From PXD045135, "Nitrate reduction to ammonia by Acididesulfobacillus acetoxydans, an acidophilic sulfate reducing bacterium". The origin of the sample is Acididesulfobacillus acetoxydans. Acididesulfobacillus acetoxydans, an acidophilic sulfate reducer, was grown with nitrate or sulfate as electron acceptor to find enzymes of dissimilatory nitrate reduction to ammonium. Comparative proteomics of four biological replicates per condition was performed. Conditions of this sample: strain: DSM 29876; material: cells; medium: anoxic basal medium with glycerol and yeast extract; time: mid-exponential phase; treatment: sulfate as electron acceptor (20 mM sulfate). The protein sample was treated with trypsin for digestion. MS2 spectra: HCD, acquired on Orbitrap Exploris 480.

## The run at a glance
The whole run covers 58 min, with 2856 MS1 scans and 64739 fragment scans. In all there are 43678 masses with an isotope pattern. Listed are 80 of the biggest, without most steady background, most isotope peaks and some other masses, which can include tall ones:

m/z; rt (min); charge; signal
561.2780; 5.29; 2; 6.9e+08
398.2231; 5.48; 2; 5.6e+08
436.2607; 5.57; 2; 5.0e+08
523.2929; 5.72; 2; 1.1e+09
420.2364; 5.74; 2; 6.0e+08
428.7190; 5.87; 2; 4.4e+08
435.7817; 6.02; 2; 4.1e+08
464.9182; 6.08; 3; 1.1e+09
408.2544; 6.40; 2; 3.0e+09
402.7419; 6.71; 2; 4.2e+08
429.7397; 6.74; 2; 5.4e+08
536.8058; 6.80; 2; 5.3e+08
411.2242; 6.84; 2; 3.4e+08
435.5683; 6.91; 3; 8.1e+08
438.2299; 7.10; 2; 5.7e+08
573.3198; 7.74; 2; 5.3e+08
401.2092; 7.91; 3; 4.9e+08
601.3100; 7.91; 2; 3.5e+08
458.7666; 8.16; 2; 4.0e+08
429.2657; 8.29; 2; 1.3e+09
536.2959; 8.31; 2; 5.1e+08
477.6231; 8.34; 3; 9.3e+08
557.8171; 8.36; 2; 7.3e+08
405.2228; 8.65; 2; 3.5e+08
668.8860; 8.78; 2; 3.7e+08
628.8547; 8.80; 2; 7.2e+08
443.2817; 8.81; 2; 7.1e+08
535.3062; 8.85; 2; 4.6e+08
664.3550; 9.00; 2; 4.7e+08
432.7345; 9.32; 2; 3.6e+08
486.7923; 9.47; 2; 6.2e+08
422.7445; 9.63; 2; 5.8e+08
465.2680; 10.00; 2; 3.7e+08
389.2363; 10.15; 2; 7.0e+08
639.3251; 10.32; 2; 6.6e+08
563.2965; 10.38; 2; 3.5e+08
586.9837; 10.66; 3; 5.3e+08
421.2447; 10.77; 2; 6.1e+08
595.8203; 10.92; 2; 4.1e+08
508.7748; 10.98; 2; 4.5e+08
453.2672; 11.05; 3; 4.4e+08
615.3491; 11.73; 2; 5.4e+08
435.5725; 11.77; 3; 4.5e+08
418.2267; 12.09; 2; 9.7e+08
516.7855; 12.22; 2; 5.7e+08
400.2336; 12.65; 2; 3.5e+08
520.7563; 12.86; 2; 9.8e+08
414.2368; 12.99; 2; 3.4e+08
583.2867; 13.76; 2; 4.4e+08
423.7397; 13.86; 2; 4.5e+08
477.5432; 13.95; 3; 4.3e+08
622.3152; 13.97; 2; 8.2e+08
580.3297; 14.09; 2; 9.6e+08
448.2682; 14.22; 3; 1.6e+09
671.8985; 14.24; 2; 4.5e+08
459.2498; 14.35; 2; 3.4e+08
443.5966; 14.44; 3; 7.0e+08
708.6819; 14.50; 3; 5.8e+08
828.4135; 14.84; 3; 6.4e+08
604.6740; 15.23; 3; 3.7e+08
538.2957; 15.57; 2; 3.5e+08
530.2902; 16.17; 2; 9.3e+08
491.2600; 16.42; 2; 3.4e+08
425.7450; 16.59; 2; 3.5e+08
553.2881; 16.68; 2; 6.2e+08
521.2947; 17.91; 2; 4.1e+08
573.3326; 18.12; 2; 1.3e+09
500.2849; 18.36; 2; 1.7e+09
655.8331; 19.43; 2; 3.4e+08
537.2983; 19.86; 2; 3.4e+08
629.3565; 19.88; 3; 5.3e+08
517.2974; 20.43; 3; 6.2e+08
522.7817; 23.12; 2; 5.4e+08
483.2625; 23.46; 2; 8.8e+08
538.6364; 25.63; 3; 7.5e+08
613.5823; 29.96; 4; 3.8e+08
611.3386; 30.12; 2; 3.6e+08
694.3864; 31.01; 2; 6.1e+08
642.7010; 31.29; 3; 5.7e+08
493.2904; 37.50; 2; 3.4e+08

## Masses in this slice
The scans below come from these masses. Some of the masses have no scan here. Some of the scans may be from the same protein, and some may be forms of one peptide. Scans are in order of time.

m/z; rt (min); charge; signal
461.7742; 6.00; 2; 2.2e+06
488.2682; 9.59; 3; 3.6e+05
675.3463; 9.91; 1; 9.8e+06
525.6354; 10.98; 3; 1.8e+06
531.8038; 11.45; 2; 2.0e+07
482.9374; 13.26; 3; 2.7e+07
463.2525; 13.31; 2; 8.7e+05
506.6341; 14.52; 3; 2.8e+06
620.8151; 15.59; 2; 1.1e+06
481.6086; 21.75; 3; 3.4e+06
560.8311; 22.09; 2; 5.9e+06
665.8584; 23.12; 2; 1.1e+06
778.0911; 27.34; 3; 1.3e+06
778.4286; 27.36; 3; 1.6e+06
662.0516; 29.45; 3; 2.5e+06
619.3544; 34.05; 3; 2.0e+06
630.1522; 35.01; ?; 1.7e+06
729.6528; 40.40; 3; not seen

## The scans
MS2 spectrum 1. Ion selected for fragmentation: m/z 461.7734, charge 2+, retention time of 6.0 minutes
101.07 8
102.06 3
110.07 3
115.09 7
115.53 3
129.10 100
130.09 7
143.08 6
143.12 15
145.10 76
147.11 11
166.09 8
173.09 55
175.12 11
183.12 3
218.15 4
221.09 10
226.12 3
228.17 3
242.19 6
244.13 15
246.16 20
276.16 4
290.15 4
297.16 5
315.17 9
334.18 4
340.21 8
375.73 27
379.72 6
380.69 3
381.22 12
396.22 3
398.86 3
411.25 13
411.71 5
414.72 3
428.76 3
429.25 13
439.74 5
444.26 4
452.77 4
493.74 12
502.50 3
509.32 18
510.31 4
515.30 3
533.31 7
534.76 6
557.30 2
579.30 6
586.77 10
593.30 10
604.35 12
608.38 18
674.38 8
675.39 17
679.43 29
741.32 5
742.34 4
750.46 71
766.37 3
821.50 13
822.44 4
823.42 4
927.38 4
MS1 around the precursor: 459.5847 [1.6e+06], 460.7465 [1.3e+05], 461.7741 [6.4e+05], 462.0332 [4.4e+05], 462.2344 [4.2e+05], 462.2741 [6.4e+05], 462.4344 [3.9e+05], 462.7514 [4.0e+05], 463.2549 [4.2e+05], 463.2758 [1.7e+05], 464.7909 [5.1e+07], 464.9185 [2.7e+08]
Ranked matches: {"TAAAVKYAK": "confident"}
From: 2-isopropylmalate synthase (leuA, A0A8S0XXB5)
Annotated peaks:
115.09 int AA-CO
129.10 y1-H2O
130.09 y1-NH3
143.08 int AA
145.10 a2
147.11 y1
173.09 b2
218.15 y2
226.12 b3-H2O
228.17 int VK
244.13 b3
297.16 b4-H2O
315.17 b4
340.21 y6²⁺
375.73 y7²⁺
379.72 b8-H2O²⁺
381.22 y3
396.22 b5-H2O
411.25 y8²⁺
452.77 precursor-H2O²⁺
509.32 y4
608.38 y5
679.43 y6
750.46 y7
821.50 y8

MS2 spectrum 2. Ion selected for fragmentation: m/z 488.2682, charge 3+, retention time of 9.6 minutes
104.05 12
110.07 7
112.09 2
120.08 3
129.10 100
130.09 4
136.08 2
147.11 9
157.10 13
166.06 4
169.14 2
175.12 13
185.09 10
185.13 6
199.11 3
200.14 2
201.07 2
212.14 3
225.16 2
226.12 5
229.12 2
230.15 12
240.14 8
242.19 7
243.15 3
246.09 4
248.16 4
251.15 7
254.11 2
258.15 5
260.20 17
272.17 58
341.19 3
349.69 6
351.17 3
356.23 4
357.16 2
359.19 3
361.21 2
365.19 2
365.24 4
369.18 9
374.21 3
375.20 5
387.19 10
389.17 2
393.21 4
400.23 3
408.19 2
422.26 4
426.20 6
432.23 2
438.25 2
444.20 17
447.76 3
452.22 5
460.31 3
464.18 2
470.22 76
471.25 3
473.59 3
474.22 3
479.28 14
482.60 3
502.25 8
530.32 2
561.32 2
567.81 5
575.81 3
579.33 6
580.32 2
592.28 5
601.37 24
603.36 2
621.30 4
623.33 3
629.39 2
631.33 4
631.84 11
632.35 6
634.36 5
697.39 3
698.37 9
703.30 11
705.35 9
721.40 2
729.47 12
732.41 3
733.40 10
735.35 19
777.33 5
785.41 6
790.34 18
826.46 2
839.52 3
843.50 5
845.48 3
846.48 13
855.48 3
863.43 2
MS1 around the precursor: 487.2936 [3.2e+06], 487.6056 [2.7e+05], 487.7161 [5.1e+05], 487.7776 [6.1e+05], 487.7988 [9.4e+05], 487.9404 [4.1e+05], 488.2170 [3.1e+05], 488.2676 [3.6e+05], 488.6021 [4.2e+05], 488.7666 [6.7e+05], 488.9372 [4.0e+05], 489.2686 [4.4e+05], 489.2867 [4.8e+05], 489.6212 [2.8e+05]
Ranked matches: {"IHTGIGVSPVHM[+15.9949]AK": "fairly confident"}
From: 2-isopropylmalate synthase (leuA, A0A8S0XXB5)
Annotated peaks:
104.05 M immonium
110.07 H immonium
129.10 y1-H2O
130.09 y1-NH3
147.11 y1
200.14 y2-H2O
251.15 b2
349.69 y6²⁺
361.21 y7-CH4SO²⁺
365.19 y3
374.21 b8-H2O²⁺
393.21 y7²⁺
438.25 y4-CH4SO
471.25 y9²⁺
482.60 precursor-NH3³⁺
502.25 y4
561.32 b6-H2O
579.33 b6
623.33 b12²⁺
698.37 y6
721.40 y7-CH4SO
785.41 y7

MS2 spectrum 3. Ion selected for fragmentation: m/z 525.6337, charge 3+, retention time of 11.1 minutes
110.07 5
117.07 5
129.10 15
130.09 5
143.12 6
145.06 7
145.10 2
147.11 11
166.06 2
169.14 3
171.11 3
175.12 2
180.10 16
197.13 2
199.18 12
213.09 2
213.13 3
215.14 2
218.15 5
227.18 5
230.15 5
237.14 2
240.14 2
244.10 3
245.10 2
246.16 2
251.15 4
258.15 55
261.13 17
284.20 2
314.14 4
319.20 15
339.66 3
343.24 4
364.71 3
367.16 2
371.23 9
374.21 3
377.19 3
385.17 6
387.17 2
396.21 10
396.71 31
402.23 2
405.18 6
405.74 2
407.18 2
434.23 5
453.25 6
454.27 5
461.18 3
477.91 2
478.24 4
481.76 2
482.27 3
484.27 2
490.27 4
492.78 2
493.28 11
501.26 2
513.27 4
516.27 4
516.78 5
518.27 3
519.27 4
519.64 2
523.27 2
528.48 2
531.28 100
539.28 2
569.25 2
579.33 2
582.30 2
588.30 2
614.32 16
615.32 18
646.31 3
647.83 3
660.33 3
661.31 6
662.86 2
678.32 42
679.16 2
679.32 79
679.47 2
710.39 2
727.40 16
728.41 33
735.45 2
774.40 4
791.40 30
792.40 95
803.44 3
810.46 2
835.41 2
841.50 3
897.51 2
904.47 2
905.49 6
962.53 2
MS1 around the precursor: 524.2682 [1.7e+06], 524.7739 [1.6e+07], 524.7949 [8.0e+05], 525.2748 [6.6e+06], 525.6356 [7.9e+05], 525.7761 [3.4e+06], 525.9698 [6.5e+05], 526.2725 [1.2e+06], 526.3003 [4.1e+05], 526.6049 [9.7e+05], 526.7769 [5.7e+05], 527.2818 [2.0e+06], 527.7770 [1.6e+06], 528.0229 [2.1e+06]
Relative to scan 2, the neutral mass is about 112.10 Da heavier. Recurring here: that scan's b2, b6 and y1. Shifted by that mass, divided by the ion's charge: that scan's y6 to 810.46 (y7 here), y6²⁺ to 405.74 (y7²⁺ here), y7 to 897.51 (y8 here).
Ranked matches: {"IHTGIGVSPVHMAKK": "fairly confident"}
From: 2-isopropylmalate synthase (leuA, A0A8S0XXB5)
Annotated peaks:
110.07 H immonium
129.10 y1-H2O
130.09 y1-NH3
147.11 y1
251.15 b2
374.21 b8-H2O²⁺
405.74 y7²⁺
490.27 y9-NH3²⁺
519.64 precursor-H2O³⁺
579.33 b6
615.32 b12²⁺
662.86 y13²⁺
810.46 y7
897.51 y8
Probable second peptide in the scan: SGIIM[+15.9949]PDTAK (2+), giving b2 145.06, y2 218.15, b3 258.15, y3 319.20, b4 371.23, y4 434.23, b5 518.27, y5 531.28, y6 678.32, y7 791.40

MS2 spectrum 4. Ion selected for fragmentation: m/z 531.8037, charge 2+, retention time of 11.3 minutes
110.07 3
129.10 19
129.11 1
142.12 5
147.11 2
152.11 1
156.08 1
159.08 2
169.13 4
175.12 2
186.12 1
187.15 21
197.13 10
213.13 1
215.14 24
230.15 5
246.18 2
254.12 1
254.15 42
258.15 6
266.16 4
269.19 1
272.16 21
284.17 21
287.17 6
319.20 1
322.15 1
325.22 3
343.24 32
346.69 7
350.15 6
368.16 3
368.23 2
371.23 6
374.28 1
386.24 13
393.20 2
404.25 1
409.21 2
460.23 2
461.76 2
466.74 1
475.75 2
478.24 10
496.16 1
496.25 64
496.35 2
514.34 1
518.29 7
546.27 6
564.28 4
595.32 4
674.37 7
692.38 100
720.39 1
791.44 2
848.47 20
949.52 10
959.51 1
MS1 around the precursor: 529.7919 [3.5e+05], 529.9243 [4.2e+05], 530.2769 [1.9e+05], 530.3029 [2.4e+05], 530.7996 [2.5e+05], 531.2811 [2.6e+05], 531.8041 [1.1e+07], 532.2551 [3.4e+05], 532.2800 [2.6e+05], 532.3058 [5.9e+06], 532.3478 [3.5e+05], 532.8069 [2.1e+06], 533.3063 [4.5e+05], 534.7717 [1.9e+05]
Ranked matches: {"ITGVPVPDHK": "confident"}
From: 2-isopropylmalate synthase (leuA, A0A8S0XXB5)
Annotated peaks:
110.07 H immonium
129.10 y1-H2O
147.11 y1
159.08 int TG
187.15 a2
197.13 b2-H2O
215.14 b2
254.15 b3-H2O
258.15 int TGV
266.16 y2-H2O
272.16 b3
284.17 y2
343.24 a4
346.69 y6²⁺
350.15 int PDH
371.23 b4
409.21 int PVPD
466.74 y9-NH3²⁺
478.24 y4-H2O
496.25 y4
546.27 int PVPDH
595.32 y5
674.37 y6-H2O
692.38 y6
791.44 y7
848.47 y8
949.52 y9

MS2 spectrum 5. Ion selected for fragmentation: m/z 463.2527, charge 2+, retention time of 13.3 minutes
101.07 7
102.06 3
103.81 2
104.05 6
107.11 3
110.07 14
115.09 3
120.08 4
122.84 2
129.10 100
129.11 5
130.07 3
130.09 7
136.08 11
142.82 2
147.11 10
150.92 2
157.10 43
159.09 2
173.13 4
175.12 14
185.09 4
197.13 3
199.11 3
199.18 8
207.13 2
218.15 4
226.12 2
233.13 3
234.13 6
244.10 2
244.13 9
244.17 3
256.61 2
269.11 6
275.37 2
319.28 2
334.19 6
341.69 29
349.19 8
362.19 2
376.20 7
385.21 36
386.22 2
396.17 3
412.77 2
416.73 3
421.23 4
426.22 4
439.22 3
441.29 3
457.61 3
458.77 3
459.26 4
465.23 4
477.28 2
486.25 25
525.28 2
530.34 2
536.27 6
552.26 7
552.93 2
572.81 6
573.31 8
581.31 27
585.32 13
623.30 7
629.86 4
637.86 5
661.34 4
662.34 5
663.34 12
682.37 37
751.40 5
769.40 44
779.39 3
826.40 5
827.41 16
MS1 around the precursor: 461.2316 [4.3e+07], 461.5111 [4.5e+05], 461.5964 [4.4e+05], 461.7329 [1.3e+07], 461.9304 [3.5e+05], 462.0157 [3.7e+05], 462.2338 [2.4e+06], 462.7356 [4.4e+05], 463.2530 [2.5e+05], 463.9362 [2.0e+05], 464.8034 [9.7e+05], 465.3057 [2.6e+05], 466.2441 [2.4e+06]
Ranked matches: {"GVSPVHMAK": "confident"}
From: 2-isopropylmalate synthase (leuA, A0A8S0XXB5)
Annotated peaks:
104.05 M immonium
110.07 H immonium
129.10 a2
130.09 y1-NH3
147.11 y1
157.10 b2
185.09 int SP
197.13 int PV
218.15 y2
226.12 b3-H2O
244.13 b3
269.11 int HM
334.19 int PVH
341.69 y6²⁺
349.19 y3
376.20 y7-H2O²⁺
385.21 y7²⁺
486.25 y4
536.27 int PVHMA
585.32 y5
682.37 y6
751.40 y7-H2O
769.40 y7
779.39 b8

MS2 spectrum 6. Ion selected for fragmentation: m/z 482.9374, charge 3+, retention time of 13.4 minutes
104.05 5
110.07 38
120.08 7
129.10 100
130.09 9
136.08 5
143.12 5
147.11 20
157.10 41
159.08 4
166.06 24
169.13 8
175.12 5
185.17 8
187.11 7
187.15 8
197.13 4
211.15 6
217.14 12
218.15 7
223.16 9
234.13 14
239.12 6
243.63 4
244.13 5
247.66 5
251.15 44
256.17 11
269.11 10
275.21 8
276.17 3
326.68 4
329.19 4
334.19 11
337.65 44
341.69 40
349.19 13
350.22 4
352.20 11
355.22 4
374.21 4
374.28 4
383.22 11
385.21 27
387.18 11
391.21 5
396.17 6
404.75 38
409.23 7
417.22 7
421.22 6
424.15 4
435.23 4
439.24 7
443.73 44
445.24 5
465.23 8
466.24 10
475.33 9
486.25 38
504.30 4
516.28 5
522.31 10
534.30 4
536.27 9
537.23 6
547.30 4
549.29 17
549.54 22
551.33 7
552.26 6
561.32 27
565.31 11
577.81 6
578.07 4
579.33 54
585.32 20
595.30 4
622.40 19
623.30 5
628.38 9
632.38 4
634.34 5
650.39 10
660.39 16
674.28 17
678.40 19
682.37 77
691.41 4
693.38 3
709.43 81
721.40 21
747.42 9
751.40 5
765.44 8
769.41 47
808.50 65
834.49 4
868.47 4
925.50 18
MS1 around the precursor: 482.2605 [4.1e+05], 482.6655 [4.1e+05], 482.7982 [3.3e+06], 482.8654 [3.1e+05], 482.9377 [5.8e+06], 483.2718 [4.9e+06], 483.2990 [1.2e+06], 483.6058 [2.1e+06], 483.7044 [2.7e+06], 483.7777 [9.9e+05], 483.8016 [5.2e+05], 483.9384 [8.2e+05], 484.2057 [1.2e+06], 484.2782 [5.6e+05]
Against scan 2, the neutral mass is about 15.99 Da lighter. Shared peaks include that scan's b2, b6 and y1. Moved by the same mass, divided by the ion's charge: that scan's y3 to 349.19, y4 to 486.25, y6 to 682.37, y6²⁺ to 341.69, y7 to 769.41.
Ranked matches: {"IHTGIGVSPVHMAK": "confident"}
From: 2-isopropylmalate synthase (leuA, A0A8S0XXB5)
Annotated peaks:
104.05 M immonium
110.07 H immonium
129.10 y1-H2O
130.09 y1-NH3
147.11 y1
159.08 int TG
169.13 int PV-CO
187.11 int VS
197.13 int PV
218.15 y2
223.16 a2
239.12 int HT
243.63 y4²⁺
244.13 int GVS
251.15 b2
269.11 int HM
329.19 int TGIG
334.19 b3-H2O
341.69 y6²⁺
349.19 y3
352.20 b3
374.21 b8-H2O²⁺
383.22 b8²⁺
385.21 y7²⁺
391.21 b4-H2O
409.23 b4
421.22 int SPVH
445.24 y13³⁺
465.23 int PVHM
486.25 y4
504.30 b5-H2O
522.31 b5
536.27 int PVHMA
551.33 a6
561.32 b6-H2O
579.33 b6
585.32 y5
660.39 b7-H2O
678.40 b7
682.37 y6
747.42 b8-H2O
751.40 y7-H2O
765.44 b8
769.41 y7
868.47 y8
925.50 y9
Probable second peptide in the scan: GVVSFTVKK (2+), giving b2 157.10, b3 256.17, y2 275.21, y3 374.28, y4 475.33, y5 622.40, y6 709.43, y7 808.50

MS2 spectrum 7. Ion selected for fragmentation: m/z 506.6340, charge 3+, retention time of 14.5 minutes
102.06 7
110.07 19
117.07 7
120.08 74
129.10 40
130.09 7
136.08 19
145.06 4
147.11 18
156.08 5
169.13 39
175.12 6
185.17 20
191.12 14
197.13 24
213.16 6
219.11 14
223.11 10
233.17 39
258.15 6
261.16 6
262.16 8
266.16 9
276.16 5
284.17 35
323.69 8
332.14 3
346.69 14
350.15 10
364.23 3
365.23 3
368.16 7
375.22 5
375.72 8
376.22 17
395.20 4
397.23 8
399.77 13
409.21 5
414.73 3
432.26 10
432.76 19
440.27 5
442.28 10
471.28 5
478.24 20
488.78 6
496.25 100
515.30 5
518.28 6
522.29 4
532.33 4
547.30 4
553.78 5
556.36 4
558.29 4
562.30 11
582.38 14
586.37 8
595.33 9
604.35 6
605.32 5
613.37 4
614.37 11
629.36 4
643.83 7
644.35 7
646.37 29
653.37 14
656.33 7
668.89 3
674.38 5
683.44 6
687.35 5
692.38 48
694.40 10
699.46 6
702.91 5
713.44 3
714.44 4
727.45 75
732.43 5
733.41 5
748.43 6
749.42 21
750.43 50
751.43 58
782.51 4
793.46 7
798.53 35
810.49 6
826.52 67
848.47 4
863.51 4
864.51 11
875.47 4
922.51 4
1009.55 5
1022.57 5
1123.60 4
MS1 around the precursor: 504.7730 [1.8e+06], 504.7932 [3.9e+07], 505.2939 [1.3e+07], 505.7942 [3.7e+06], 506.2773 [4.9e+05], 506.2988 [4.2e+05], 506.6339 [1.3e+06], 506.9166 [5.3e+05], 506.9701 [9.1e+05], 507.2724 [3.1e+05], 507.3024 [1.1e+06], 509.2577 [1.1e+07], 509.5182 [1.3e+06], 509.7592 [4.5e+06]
Compared with scan 4, this peptide measures about 455.29 Da heavier. Shared peaks include that scan's y1, y2, y4, y5, y6, y6²⁺ and y8. Moved by the same mass: that scan's b3 to 727.45 (b7 here), b4 to 826.52 (b8 here).
Ranked matches: {"LVSRITGVPVPDHK": "confident"}
From: 2-isopropylmalate synthase (leuA, A0A8S0XXB5)
Annotated peaks:
110.07 H immonium
129.10 y1-H2O
130.09 y1-NH3
147.11 y1
185.17 a2
213.16 b2
258.15 int TGV
266.16 y2-H2O
284.17 y2
346.69 y6²⁺
350.15 int PDH
364.23 b7²⁺
409.21 int PVPD
478.24 y4-H2O
496.25 y4
595.33 y5
653.37 y12²⁺
674.38 y6-H2O
692.38 y6
694.40 y13-NH3²⁺
702.91 y13²⁺
727.45 b7
798.53 a8
826.52 b8
848.47 y8

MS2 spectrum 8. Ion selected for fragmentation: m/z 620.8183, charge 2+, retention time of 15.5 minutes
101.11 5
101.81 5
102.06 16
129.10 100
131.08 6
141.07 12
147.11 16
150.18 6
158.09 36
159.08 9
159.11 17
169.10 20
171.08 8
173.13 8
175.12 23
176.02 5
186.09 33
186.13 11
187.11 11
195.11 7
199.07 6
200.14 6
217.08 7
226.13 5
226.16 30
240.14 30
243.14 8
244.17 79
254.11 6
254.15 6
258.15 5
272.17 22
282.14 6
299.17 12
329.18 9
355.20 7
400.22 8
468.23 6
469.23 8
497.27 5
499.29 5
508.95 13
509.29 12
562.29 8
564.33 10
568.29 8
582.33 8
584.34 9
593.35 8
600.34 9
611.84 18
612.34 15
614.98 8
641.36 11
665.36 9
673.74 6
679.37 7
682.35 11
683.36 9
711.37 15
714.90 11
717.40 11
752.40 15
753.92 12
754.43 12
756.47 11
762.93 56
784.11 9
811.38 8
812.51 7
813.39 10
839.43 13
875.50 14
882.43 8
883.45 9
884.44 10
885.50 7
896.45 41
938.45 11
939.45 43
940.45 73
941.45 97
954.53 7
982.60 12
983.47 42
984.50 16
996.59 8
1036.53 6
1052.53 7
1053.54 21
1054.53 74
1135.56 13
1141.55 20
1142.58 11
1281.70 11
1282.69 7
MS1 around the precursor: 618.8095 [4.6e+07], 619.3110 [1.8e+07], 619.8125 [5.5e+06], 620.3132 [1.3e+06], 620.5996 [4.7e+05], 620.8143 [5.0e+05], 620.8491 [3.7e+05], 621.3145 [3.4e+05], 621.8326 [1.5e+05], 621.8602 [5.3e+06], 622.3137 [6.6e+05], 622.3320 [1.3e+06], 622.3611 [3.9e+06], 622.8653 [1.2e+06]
Ranked matches: {"VSASGSSTEFIR": "confident"}
From: NAD dependent epimerase/dehydratase family (DEACI_0039, A0A8S0Y0F4)
Annotated peaks:
102.06 E immonium
158.09 y1-NH3
159.11 a2
169.10 b2-H2O
175.12 y1
187.11 b2
240.14 b3-H2O
258.15 b3
562.29 y11-H2O²⁺
564.33 y4
665.36 y5
752.40 y6
839.43 y7
896.45 y8
983.47 y9
1036.53 y10-H2O
1054.53 y10
1141.55 y11

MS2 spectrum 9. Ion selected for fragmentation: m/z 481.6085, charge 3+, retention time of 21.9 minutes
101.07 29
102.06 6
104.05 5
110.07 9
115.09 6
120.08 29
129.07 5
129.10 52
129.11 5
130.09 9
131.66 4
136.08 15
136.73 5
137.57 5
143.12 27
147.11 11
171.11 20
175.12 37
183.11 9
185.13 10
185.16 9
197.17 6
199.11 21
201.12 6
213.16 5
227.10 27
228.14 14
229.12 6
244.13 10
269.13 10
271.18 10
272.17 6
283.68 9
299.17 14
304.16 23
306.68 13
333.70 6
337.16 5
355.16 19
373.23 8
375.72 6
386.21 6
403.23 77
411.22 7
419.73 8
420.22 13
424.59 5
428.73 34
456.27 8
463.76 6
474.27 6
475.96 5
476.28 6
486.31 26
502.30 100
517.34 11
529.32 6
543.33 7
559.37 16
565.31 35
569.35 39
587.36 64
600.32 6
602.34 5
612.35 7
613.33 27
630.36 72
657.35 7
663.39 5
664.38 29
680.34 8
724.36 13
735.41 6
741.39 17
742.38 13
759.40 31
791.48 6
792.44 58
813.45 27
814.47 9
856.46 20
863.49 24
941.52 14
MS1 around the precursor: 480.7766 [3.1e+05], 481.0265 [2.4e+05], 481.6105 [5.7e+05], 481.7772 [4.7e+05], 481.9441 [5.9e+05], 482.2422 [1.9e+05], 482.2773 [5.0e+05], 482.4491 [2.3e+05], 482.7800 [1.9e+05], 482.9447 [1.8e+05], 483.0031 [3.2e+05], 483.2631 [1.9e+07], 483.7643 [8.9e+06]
Ranked matches: {"KLMLTPEQVVER": "confident"}
From: 2-isopropylmalate synthase (leuA, A0A8S0XXB5)
Annotated peaks:
101.07 Q immonium
102.06 E immonium
104.05 M immonium
129.11 R immonium
171.11 int TP-CO
175.12 y1
199.11 int TP
201.12 int VE-CO
227.10 int PE
228.14 int QV
229.12 int VE
304.16 y2
306.68 y5-H2O²⁺
333.70 b6-H2O²⁺
355.16 int PEQ
373.23 b3
386.21 y3-NH3
403.23 y3
419.73 y7-H2O²⁺
420.22 y7-NH3²⁺
428.73 y7²⁺
486.31 b4
502.30 y4
559.37 a5
569.35 b5-H2O
587.36 b5
612.35 y5-H2O
613.33 y5-NH3
630.36 y5
741.39 y6-H2O
742.38 y6-NH3
759.40 y6
813.45 b7
856.46 y7
941.52 b8

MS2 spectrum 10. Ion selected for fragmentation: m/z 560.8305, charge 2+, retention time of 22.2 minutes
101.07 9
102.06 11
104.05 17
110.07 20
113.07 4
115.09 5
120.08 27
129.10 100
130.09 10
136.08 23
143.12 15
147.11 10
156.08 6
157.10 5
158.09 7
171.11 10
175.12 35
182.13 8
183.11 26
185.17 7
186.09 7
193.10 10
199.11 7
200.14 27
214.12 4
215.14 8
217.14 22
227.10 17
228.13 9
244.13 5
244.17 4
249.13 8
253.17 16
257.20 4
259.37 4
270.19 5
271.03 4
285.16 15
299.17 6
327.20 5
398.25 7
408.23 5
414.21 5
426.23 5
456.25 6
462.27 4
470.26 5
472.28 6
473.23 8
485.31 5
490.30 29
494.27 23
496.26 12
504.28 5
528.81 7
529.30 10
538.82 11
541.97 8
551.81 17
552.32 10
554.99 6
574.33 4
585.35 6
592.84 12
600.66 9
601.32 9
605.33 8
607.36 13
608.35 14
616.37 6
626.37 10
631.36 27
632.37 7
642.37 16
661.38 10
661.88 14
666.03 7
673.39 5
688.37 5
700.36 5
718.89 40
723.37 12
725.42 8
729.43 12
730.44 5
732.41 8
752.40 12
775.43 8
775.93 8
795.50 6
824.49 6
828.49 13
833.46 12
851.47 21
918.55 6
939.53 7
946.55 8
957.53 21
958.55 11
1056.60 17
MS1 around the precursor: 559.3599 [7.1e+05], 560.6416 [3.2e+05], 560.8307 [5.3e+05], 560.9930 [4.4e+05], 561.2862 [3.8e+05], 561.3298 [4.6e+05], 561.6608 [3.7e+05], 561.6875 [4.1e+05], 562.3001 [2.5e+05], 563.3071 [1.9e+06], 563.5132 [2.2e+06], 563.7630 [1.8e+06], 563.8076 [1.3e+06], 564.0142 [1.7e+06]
Ranked matches: {"LRVFDTTLR": "confident"}
From: 2-isopropylmalate synthase (leuA, A0A8S0XXB5)
Annotated peaks:
120.08 F immonium
158.09 y1-NH3
175.12 y1
253.17 b2-NH3
270.19 b2
408.23 b7-H2O²⁺
426.23 y7²⁺
472.28 y4-H2O
490.30 y4
504.28 y8²⁺
552.32 precursor-NH3²⁺
605.33 y5
631.36 b5
732.41 b6
752.40 y6
833.46 b7
851.47 y7
918.55 a8
946.55 b8

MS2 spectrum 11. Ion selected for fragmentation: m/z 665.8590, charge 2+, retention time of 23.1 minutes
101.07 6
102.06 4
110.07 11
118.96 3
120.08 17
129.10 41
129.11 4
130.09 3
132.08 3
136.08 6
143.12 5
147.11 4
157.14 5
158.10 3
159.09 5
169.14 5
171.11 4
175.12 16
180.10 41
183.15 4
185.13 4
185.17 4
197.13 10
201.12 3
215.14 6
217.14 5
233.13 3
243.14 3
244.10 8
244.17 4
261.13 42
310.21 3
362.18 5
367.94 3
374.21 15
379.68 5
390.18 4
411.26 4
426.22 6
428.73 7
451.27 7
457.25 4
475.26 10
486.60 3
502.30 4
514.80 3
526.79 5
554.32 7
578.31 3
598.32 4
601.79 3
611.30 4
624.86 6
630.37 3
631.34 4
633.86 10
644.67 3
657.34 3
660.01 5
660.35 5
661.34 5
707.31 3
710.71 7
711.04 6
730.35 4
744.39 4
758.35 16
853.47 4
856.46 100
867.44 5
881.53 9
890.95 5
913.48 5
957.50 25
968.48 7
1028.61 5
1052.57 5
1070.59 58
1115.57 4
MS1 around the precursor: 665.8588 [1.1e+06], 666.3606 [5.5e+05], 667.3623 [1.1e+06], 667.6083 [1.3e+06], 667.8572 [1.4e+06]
Relative to scan 9, the neutral mass is about 112.10 Da lighter. Recurring here: scan 9's y1, y4, y5, y7 and y7²⁺. Moved by the same mass: scan 9's b3 to 261.13 (b2 here), b4 to 374.21 (b3 here), b5 to 475.26 (b4 here).
Ranked matches: {"LM[+15.9949]LTPEQVVER": "confident"}
From: 2-isopropylmalate synthase (leuA, A0A8S0XXB5)
Annotated peaks:
101.07 Q immonium
102.06 E immonium
129.11 R immonium
158.10 y1-NH3
175.12 y1
197.13 b2-CH4SO
215.14 int LT
233.13 a2
261.13 b2
310.21 b3-CH4SO
362.18 int M[+15.9949]LT
374.21 b3
428.73 y7²⁺
457.25 b4-H2O
475.26 b4
502.30 y4
526.79 y9-H2O²⁺
630.37 y5
633.86 precursor-CH4SO²⁺
657.34 precursor-NH3²⁺
856.46 y7
957.50 y8
1052.57 y9-H2O
1070.59 y9

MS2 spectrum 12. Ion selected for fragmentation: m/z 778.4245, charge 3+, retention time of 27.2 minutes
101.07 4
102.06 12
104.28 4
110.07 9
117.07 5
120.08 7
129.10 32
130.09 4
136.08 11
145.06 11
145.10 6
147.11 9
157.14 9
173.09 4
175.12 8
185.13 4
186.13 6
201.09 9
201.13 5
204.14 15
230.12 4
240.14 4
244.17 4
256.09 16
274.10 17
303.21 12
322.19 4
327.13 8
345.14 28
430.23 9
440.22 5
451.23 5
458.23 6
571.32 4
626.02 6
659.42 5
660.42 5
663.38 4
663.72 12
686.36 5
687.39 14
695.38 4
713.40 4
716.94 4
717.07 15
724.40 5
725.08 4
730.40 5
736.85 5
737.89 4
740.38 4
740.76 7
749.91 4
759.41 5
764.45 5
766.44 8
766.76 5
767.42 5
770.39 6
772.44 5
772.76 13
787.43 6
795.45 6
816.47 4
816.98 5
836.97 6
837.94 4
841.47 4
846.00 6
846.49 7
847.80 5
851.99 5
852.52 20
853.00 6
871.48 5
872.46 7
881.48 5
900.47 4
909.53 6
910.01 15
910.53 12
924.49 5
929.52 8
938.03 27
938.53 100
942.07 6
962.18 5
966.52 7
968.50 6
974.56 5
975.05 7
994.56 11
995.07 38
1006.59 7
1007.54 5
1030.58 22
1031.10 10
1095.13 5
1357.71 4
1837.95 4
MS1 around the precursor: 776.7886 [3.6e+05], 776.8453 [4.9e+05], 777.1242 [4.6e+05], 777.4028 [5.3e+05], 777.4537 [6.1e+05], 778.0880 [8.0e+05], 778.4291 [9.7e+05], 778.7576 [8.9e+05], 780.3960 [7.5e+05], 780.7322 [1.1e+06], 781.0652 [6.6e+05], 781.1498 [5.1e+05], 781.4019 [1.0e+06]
Ranked matches: not identified

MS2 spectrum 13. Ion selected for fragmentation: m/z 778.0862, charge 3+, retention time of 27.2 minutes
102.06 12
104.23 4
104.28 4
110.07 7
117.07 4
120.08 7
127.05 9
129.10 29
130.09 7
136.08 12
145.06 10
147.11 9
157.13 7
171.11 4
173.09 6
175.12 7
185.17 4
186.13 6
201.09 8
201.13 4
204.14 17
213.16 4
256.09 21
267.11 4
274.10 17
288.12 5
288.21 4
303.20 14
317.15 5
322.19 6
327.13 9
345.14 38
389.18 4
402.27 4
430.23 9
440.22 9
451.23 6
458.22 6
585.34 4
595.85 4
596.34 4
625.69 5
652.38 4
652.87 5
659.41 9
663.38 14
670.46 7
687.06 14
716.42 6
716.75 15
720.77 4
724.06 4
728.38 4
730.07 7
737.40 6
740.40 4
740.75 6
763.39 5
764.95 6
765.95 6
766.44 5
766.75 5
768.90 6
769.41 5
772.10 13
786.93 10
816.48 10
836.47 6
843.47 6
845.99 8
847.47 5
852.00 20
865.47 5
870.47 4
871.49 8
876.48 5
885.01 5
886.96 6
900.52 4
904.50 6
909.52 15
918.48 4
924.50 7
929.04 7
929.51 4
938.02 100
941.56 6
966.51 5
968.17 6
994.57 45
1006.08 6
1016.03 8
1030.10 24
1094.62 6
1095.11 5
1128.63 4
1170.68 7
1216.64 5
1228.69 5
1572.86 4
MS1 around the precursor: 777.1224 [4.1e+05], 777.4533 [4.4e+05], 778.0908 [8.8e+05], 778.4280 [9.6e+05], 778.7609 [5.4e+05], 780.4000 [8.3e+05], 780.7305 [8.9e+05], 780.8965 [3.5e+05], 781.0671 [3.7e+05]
Ranked matches: {"GSEALGDATVKLRYPDGSLVVGK": "fairly confident"}
From: 2-isopropylmalate synthase (leuA, A0A8S0XXB5)
Annotated peaks:
102.06 E immonium
117.07 a2
127.05 b2-H2O
129.10 y1-H2O
130.09 y1-NH3
136.08 Y immonium
145.06 b2
147.11 y1
171.11 int LG
173.09 int AT
185.17 int LV-CO
186.13 y2-H2O
201.09 int EA
201.13 int TV
204.14 y2
213.16 int LV
256.09 b3-H2O
274.10 b3
288.12 int SEA
303.20 y3
317.15 a4
327.13 b4-H2O
345.14 b4
402.27 y4
430.23 a5
440.22 b5-H2O
458.22 b5
652.38 y12²⁺
659.41 y7
687.06 y20³⁺
716.42 y13²⁺
730.07 y21³⁺
765.95 y14²⁺
772.10 precursor-H2O³⁺
816.48 y15²⁺
852.00 y16²⁺
871.49 y9
900.52 y17-H2O²⁺
909.52 y17²⁺
929.51 y18-NH3²⁺
938.02 y18²⁺
994.57 y19²⁺
1030.10 y20²⁺
1094.62 y21²⁺

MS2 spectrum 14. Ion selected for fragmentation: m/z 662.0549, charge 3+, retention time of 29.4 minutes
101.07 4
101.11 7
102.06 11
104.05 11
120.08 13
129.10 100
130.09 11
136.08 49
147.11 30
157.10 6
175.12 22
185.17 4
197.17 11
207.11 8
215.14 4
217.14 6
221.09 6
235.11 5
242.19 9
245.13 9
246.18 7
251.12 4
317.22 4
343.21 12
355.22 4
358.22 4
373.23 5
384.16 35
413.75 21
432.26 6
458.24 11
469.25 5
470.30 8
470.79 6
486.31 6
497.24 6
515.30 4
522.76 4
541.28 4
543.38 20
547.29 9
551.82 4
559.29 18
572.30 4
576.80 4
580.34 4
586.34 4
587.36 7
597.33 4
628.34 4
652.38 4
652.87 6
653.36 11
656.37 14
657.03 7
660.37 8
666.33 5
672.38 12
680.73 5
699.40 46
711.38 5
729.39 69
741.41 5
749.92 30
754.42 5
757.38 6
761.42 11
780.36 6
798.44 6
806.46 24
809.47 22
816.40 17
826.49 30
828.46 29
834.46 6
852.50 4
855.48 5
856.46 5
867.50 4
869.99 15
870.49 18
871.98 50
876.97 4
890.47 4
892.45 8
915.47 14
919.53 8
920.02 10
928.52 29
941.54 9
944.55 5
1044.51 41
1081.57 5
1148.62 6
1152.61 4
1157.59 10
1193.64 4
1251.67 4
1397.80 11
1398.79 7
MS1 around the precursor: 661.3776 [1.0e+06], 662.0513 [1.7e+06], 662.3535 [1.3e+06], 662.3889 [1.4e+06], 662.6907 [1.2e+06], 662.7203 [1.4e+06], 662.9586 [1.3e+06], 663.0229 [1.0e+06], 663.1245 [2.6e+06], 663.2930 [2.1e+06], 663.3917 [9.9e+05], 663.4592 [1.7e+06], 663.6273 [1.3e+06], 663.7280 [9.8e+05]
Against scan 9, the neutral mass is about 541.34 Da heavier. The peaks in common include that scan's b3, b4 and b5. Shifted by that mass, divided by the ion's charge: scan 9's y3 to 944.55 (y9 here), y7²⁺ to 699.40 (y13²⁺ here).
Ranked matches: {"KLMLTPEQVVERTAAAVK": "confident"}
From: 2-isopropylmalate synthase (leuA, A0A8S0XXB5)
Annotated peaks:
101.07 Q immonium
101.11 a1
102.06 E immonium
104.05 M immonium
129.10 y1-H2O
130.09 y1-NH3
147.11 y1
242.19 b2
246.18 y2
317.22 y3
355.22 b3-H2O
358.22 int LML
373.23 b3
458.24 int ERTA
486.31 b4
586.34 y11²⁺
587.36 b5
656.37 precursor-NH3³⁺
699.40 y13²⁺
741.41 y14-NH3²⁺
749.92 y14²⁺
754.42 b13-H2O²⁺
806.46 y15²⁺
828.46 y8-NH3
834.46 b15²⁺
869.99 b16²⁺
870.49 b16²⁺ 13C
871.98 y16²⁺
919.53 b17²⁺
920.02 y17-NH3²⁺
928.52 y17²⁺
944.55 y9
1251.67 b11-NH3

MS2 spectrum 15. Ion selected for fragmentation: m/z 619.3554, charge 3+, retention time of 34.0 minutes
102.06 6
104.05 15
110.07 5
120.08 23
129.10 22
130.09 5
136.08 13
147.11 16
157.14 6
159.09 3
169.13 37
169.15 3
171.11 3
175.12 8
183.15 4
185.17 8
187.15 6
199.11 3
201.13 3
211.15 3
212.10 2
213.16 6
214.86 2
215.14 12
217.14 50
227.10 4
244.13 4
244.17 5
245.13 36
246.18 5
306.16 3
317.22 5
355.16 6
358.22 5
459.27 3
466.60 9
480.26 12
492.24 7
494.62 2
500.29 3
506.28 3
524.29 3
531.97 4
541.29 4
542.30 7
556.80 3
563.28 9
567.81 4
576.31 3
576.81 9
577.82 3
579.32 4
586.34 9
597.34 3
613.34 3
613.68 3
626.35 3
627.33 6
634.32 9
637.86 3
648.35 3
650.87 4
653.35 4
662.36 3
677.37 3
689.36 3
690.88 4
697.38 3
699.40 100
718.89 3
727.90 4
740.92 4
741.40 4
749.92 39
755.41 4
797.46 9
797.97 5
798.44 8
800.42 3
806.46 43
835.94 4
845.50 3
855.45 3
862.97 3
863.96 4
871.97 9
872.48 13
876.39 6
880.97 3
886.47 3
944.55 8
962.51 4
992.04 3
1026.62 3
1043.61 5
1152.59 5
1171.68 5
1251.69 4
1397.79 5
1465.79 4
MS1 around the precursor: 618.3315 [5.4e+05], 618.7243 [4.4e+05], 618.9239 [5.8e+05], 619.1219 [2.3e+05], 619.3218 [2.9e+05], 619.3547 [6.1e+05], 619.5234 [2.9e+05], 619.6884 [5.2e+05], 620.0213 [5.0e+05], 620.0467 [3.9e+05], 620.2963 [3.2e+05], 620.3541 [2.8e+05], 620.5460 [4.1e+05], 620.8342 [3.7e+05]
Relative to scan 14, the neutral mass is about 128.10 Da lighter. Recurring here: that scan's y2, y3, y9, y11²⁺, y13²⁺, y14²⁺, y15²⁺ and y16²⁺. Moved by the same mass: that scan's b3 to 245.13 (b2 here), b4 to 358.22 (b3 here), b5 to 459.27 (b4 here).
Ranked matches: {"LMLTPEQVVERTAAAVK": "confident"}
From: 2-isopropylmalate synthase (leuA, A0A8S0XXB5)
Annotated peaks:
102.06 E immonium
104.05 M immonium
129.10 y1-H2O
130.09 y1-NH3
147.11 y1
171.11 int AV
187.15 int LT-CO
199.11 int TP
215.14 int LT
217.14 a2
227.10 int PE
244.13 int TAA
245.13 b2
246.18 y2
317.22 y3
355.16 int PEQ
358.22 b3
459.27 b4
500.29 y14³⁺
577.82 y11-NH3²⁺
586.34 y11²⁺
613.34 precursor-H2O³⁺
613.68 precursor-NH3³⁺
650.87 y12²⁺
690.88 y13-NH3²⁺
699.40 y13²⁺
740.92 y14-H2O²⁺
741.40 y14-NH3²⁺
749.92 y14²⁺
797.46 y15-H2O²⁺
806.46 y15²⁺
845.50 y8
862.97 y16-H2O²⁺
871.97 y16²⁺
944.55 y9
1043.61 y10
1171.68 y11
1397.79 y13

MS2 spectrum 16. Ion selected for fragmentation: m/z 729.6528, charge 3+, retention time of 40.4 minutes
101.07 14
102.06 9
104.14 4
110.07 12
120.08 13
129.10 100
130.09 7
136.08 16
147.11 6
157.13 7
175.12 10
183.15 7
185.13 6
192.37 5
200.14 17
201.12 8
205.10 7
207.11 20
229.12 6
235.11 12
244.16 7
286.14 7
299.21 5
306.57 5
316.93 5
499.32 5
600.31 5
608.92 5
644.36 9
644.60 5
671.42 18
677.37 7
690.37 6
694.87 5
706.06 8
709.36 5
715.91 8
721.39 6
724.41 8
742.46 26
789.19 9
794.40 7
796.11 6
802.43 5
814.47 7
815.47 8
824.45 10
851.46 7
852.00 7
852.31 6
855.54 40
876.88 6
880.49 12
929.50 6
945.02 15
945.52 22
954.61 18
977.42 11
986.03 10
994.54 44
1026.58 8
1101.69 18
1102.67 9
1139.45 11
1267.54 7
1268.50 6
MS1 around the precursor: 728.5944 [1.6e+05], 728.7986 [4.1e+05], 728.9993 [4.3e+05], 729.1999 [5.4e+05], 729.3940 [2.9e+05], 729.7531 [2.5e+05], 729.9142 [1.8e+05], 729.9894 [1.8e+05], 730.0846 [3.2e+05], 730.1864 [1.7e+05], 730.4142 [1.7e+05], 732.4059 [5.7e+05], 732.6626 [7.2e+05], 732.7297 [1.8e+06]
Ranked matches: no peptide assigned

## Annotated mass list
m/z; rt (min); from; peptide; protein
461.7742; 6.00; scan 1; TAAAVKYAK; leuA
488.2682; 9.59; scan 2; IHTGIGVSPVHM[+15.9949]AK; leuA
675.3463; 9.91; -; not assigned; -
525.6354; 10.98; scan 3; IHTGIGVSPVHMAKK; leuA
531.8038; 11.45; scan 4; ITGVPVPDHK; leuA
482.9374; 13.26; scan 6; IHTGIGVSPVHMAK; leuA
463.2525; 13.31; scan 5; GVSPVHMAK; leuA
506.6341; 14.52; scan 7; LVSRITGVPVPDHK; leuA
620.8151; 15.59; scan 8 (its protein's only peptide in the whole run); VSASGSSTEFIR; NAD dependent epimerase/dehydratase family (A0A8S0Y0F4) (rests on one peptide)
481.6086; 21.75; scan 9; KLMLTPEQVVER; leuA
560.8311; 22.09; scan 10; LRVFDTTLR; leuA
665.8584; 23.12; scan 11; LM[+15.9949]LTPEQVVER; leuA
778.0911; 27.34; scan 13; GSEALGDATVKLRYPDGSLVVGK; leuA
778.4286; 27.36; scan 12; not assigned; -
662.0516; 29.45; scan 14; KLMLTPEQVVERTAAAVK; leuA
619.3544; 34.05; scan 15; LMLTPEQVVERTAAAVK; leuA
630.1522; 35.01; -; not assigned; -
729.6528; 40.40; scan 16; not assigned; -

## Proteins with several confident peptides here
- Scans 1, 2, 3, 4, 5, 6, 7, 9, 10, 11, 13, 14 and 15: 12 peptides of 2-isopropylmalate synthase (leuA, A0A8S0XXB5). These scans cover residues 4-12, 95-129, 271-284 and 454-476 of its 505 residues.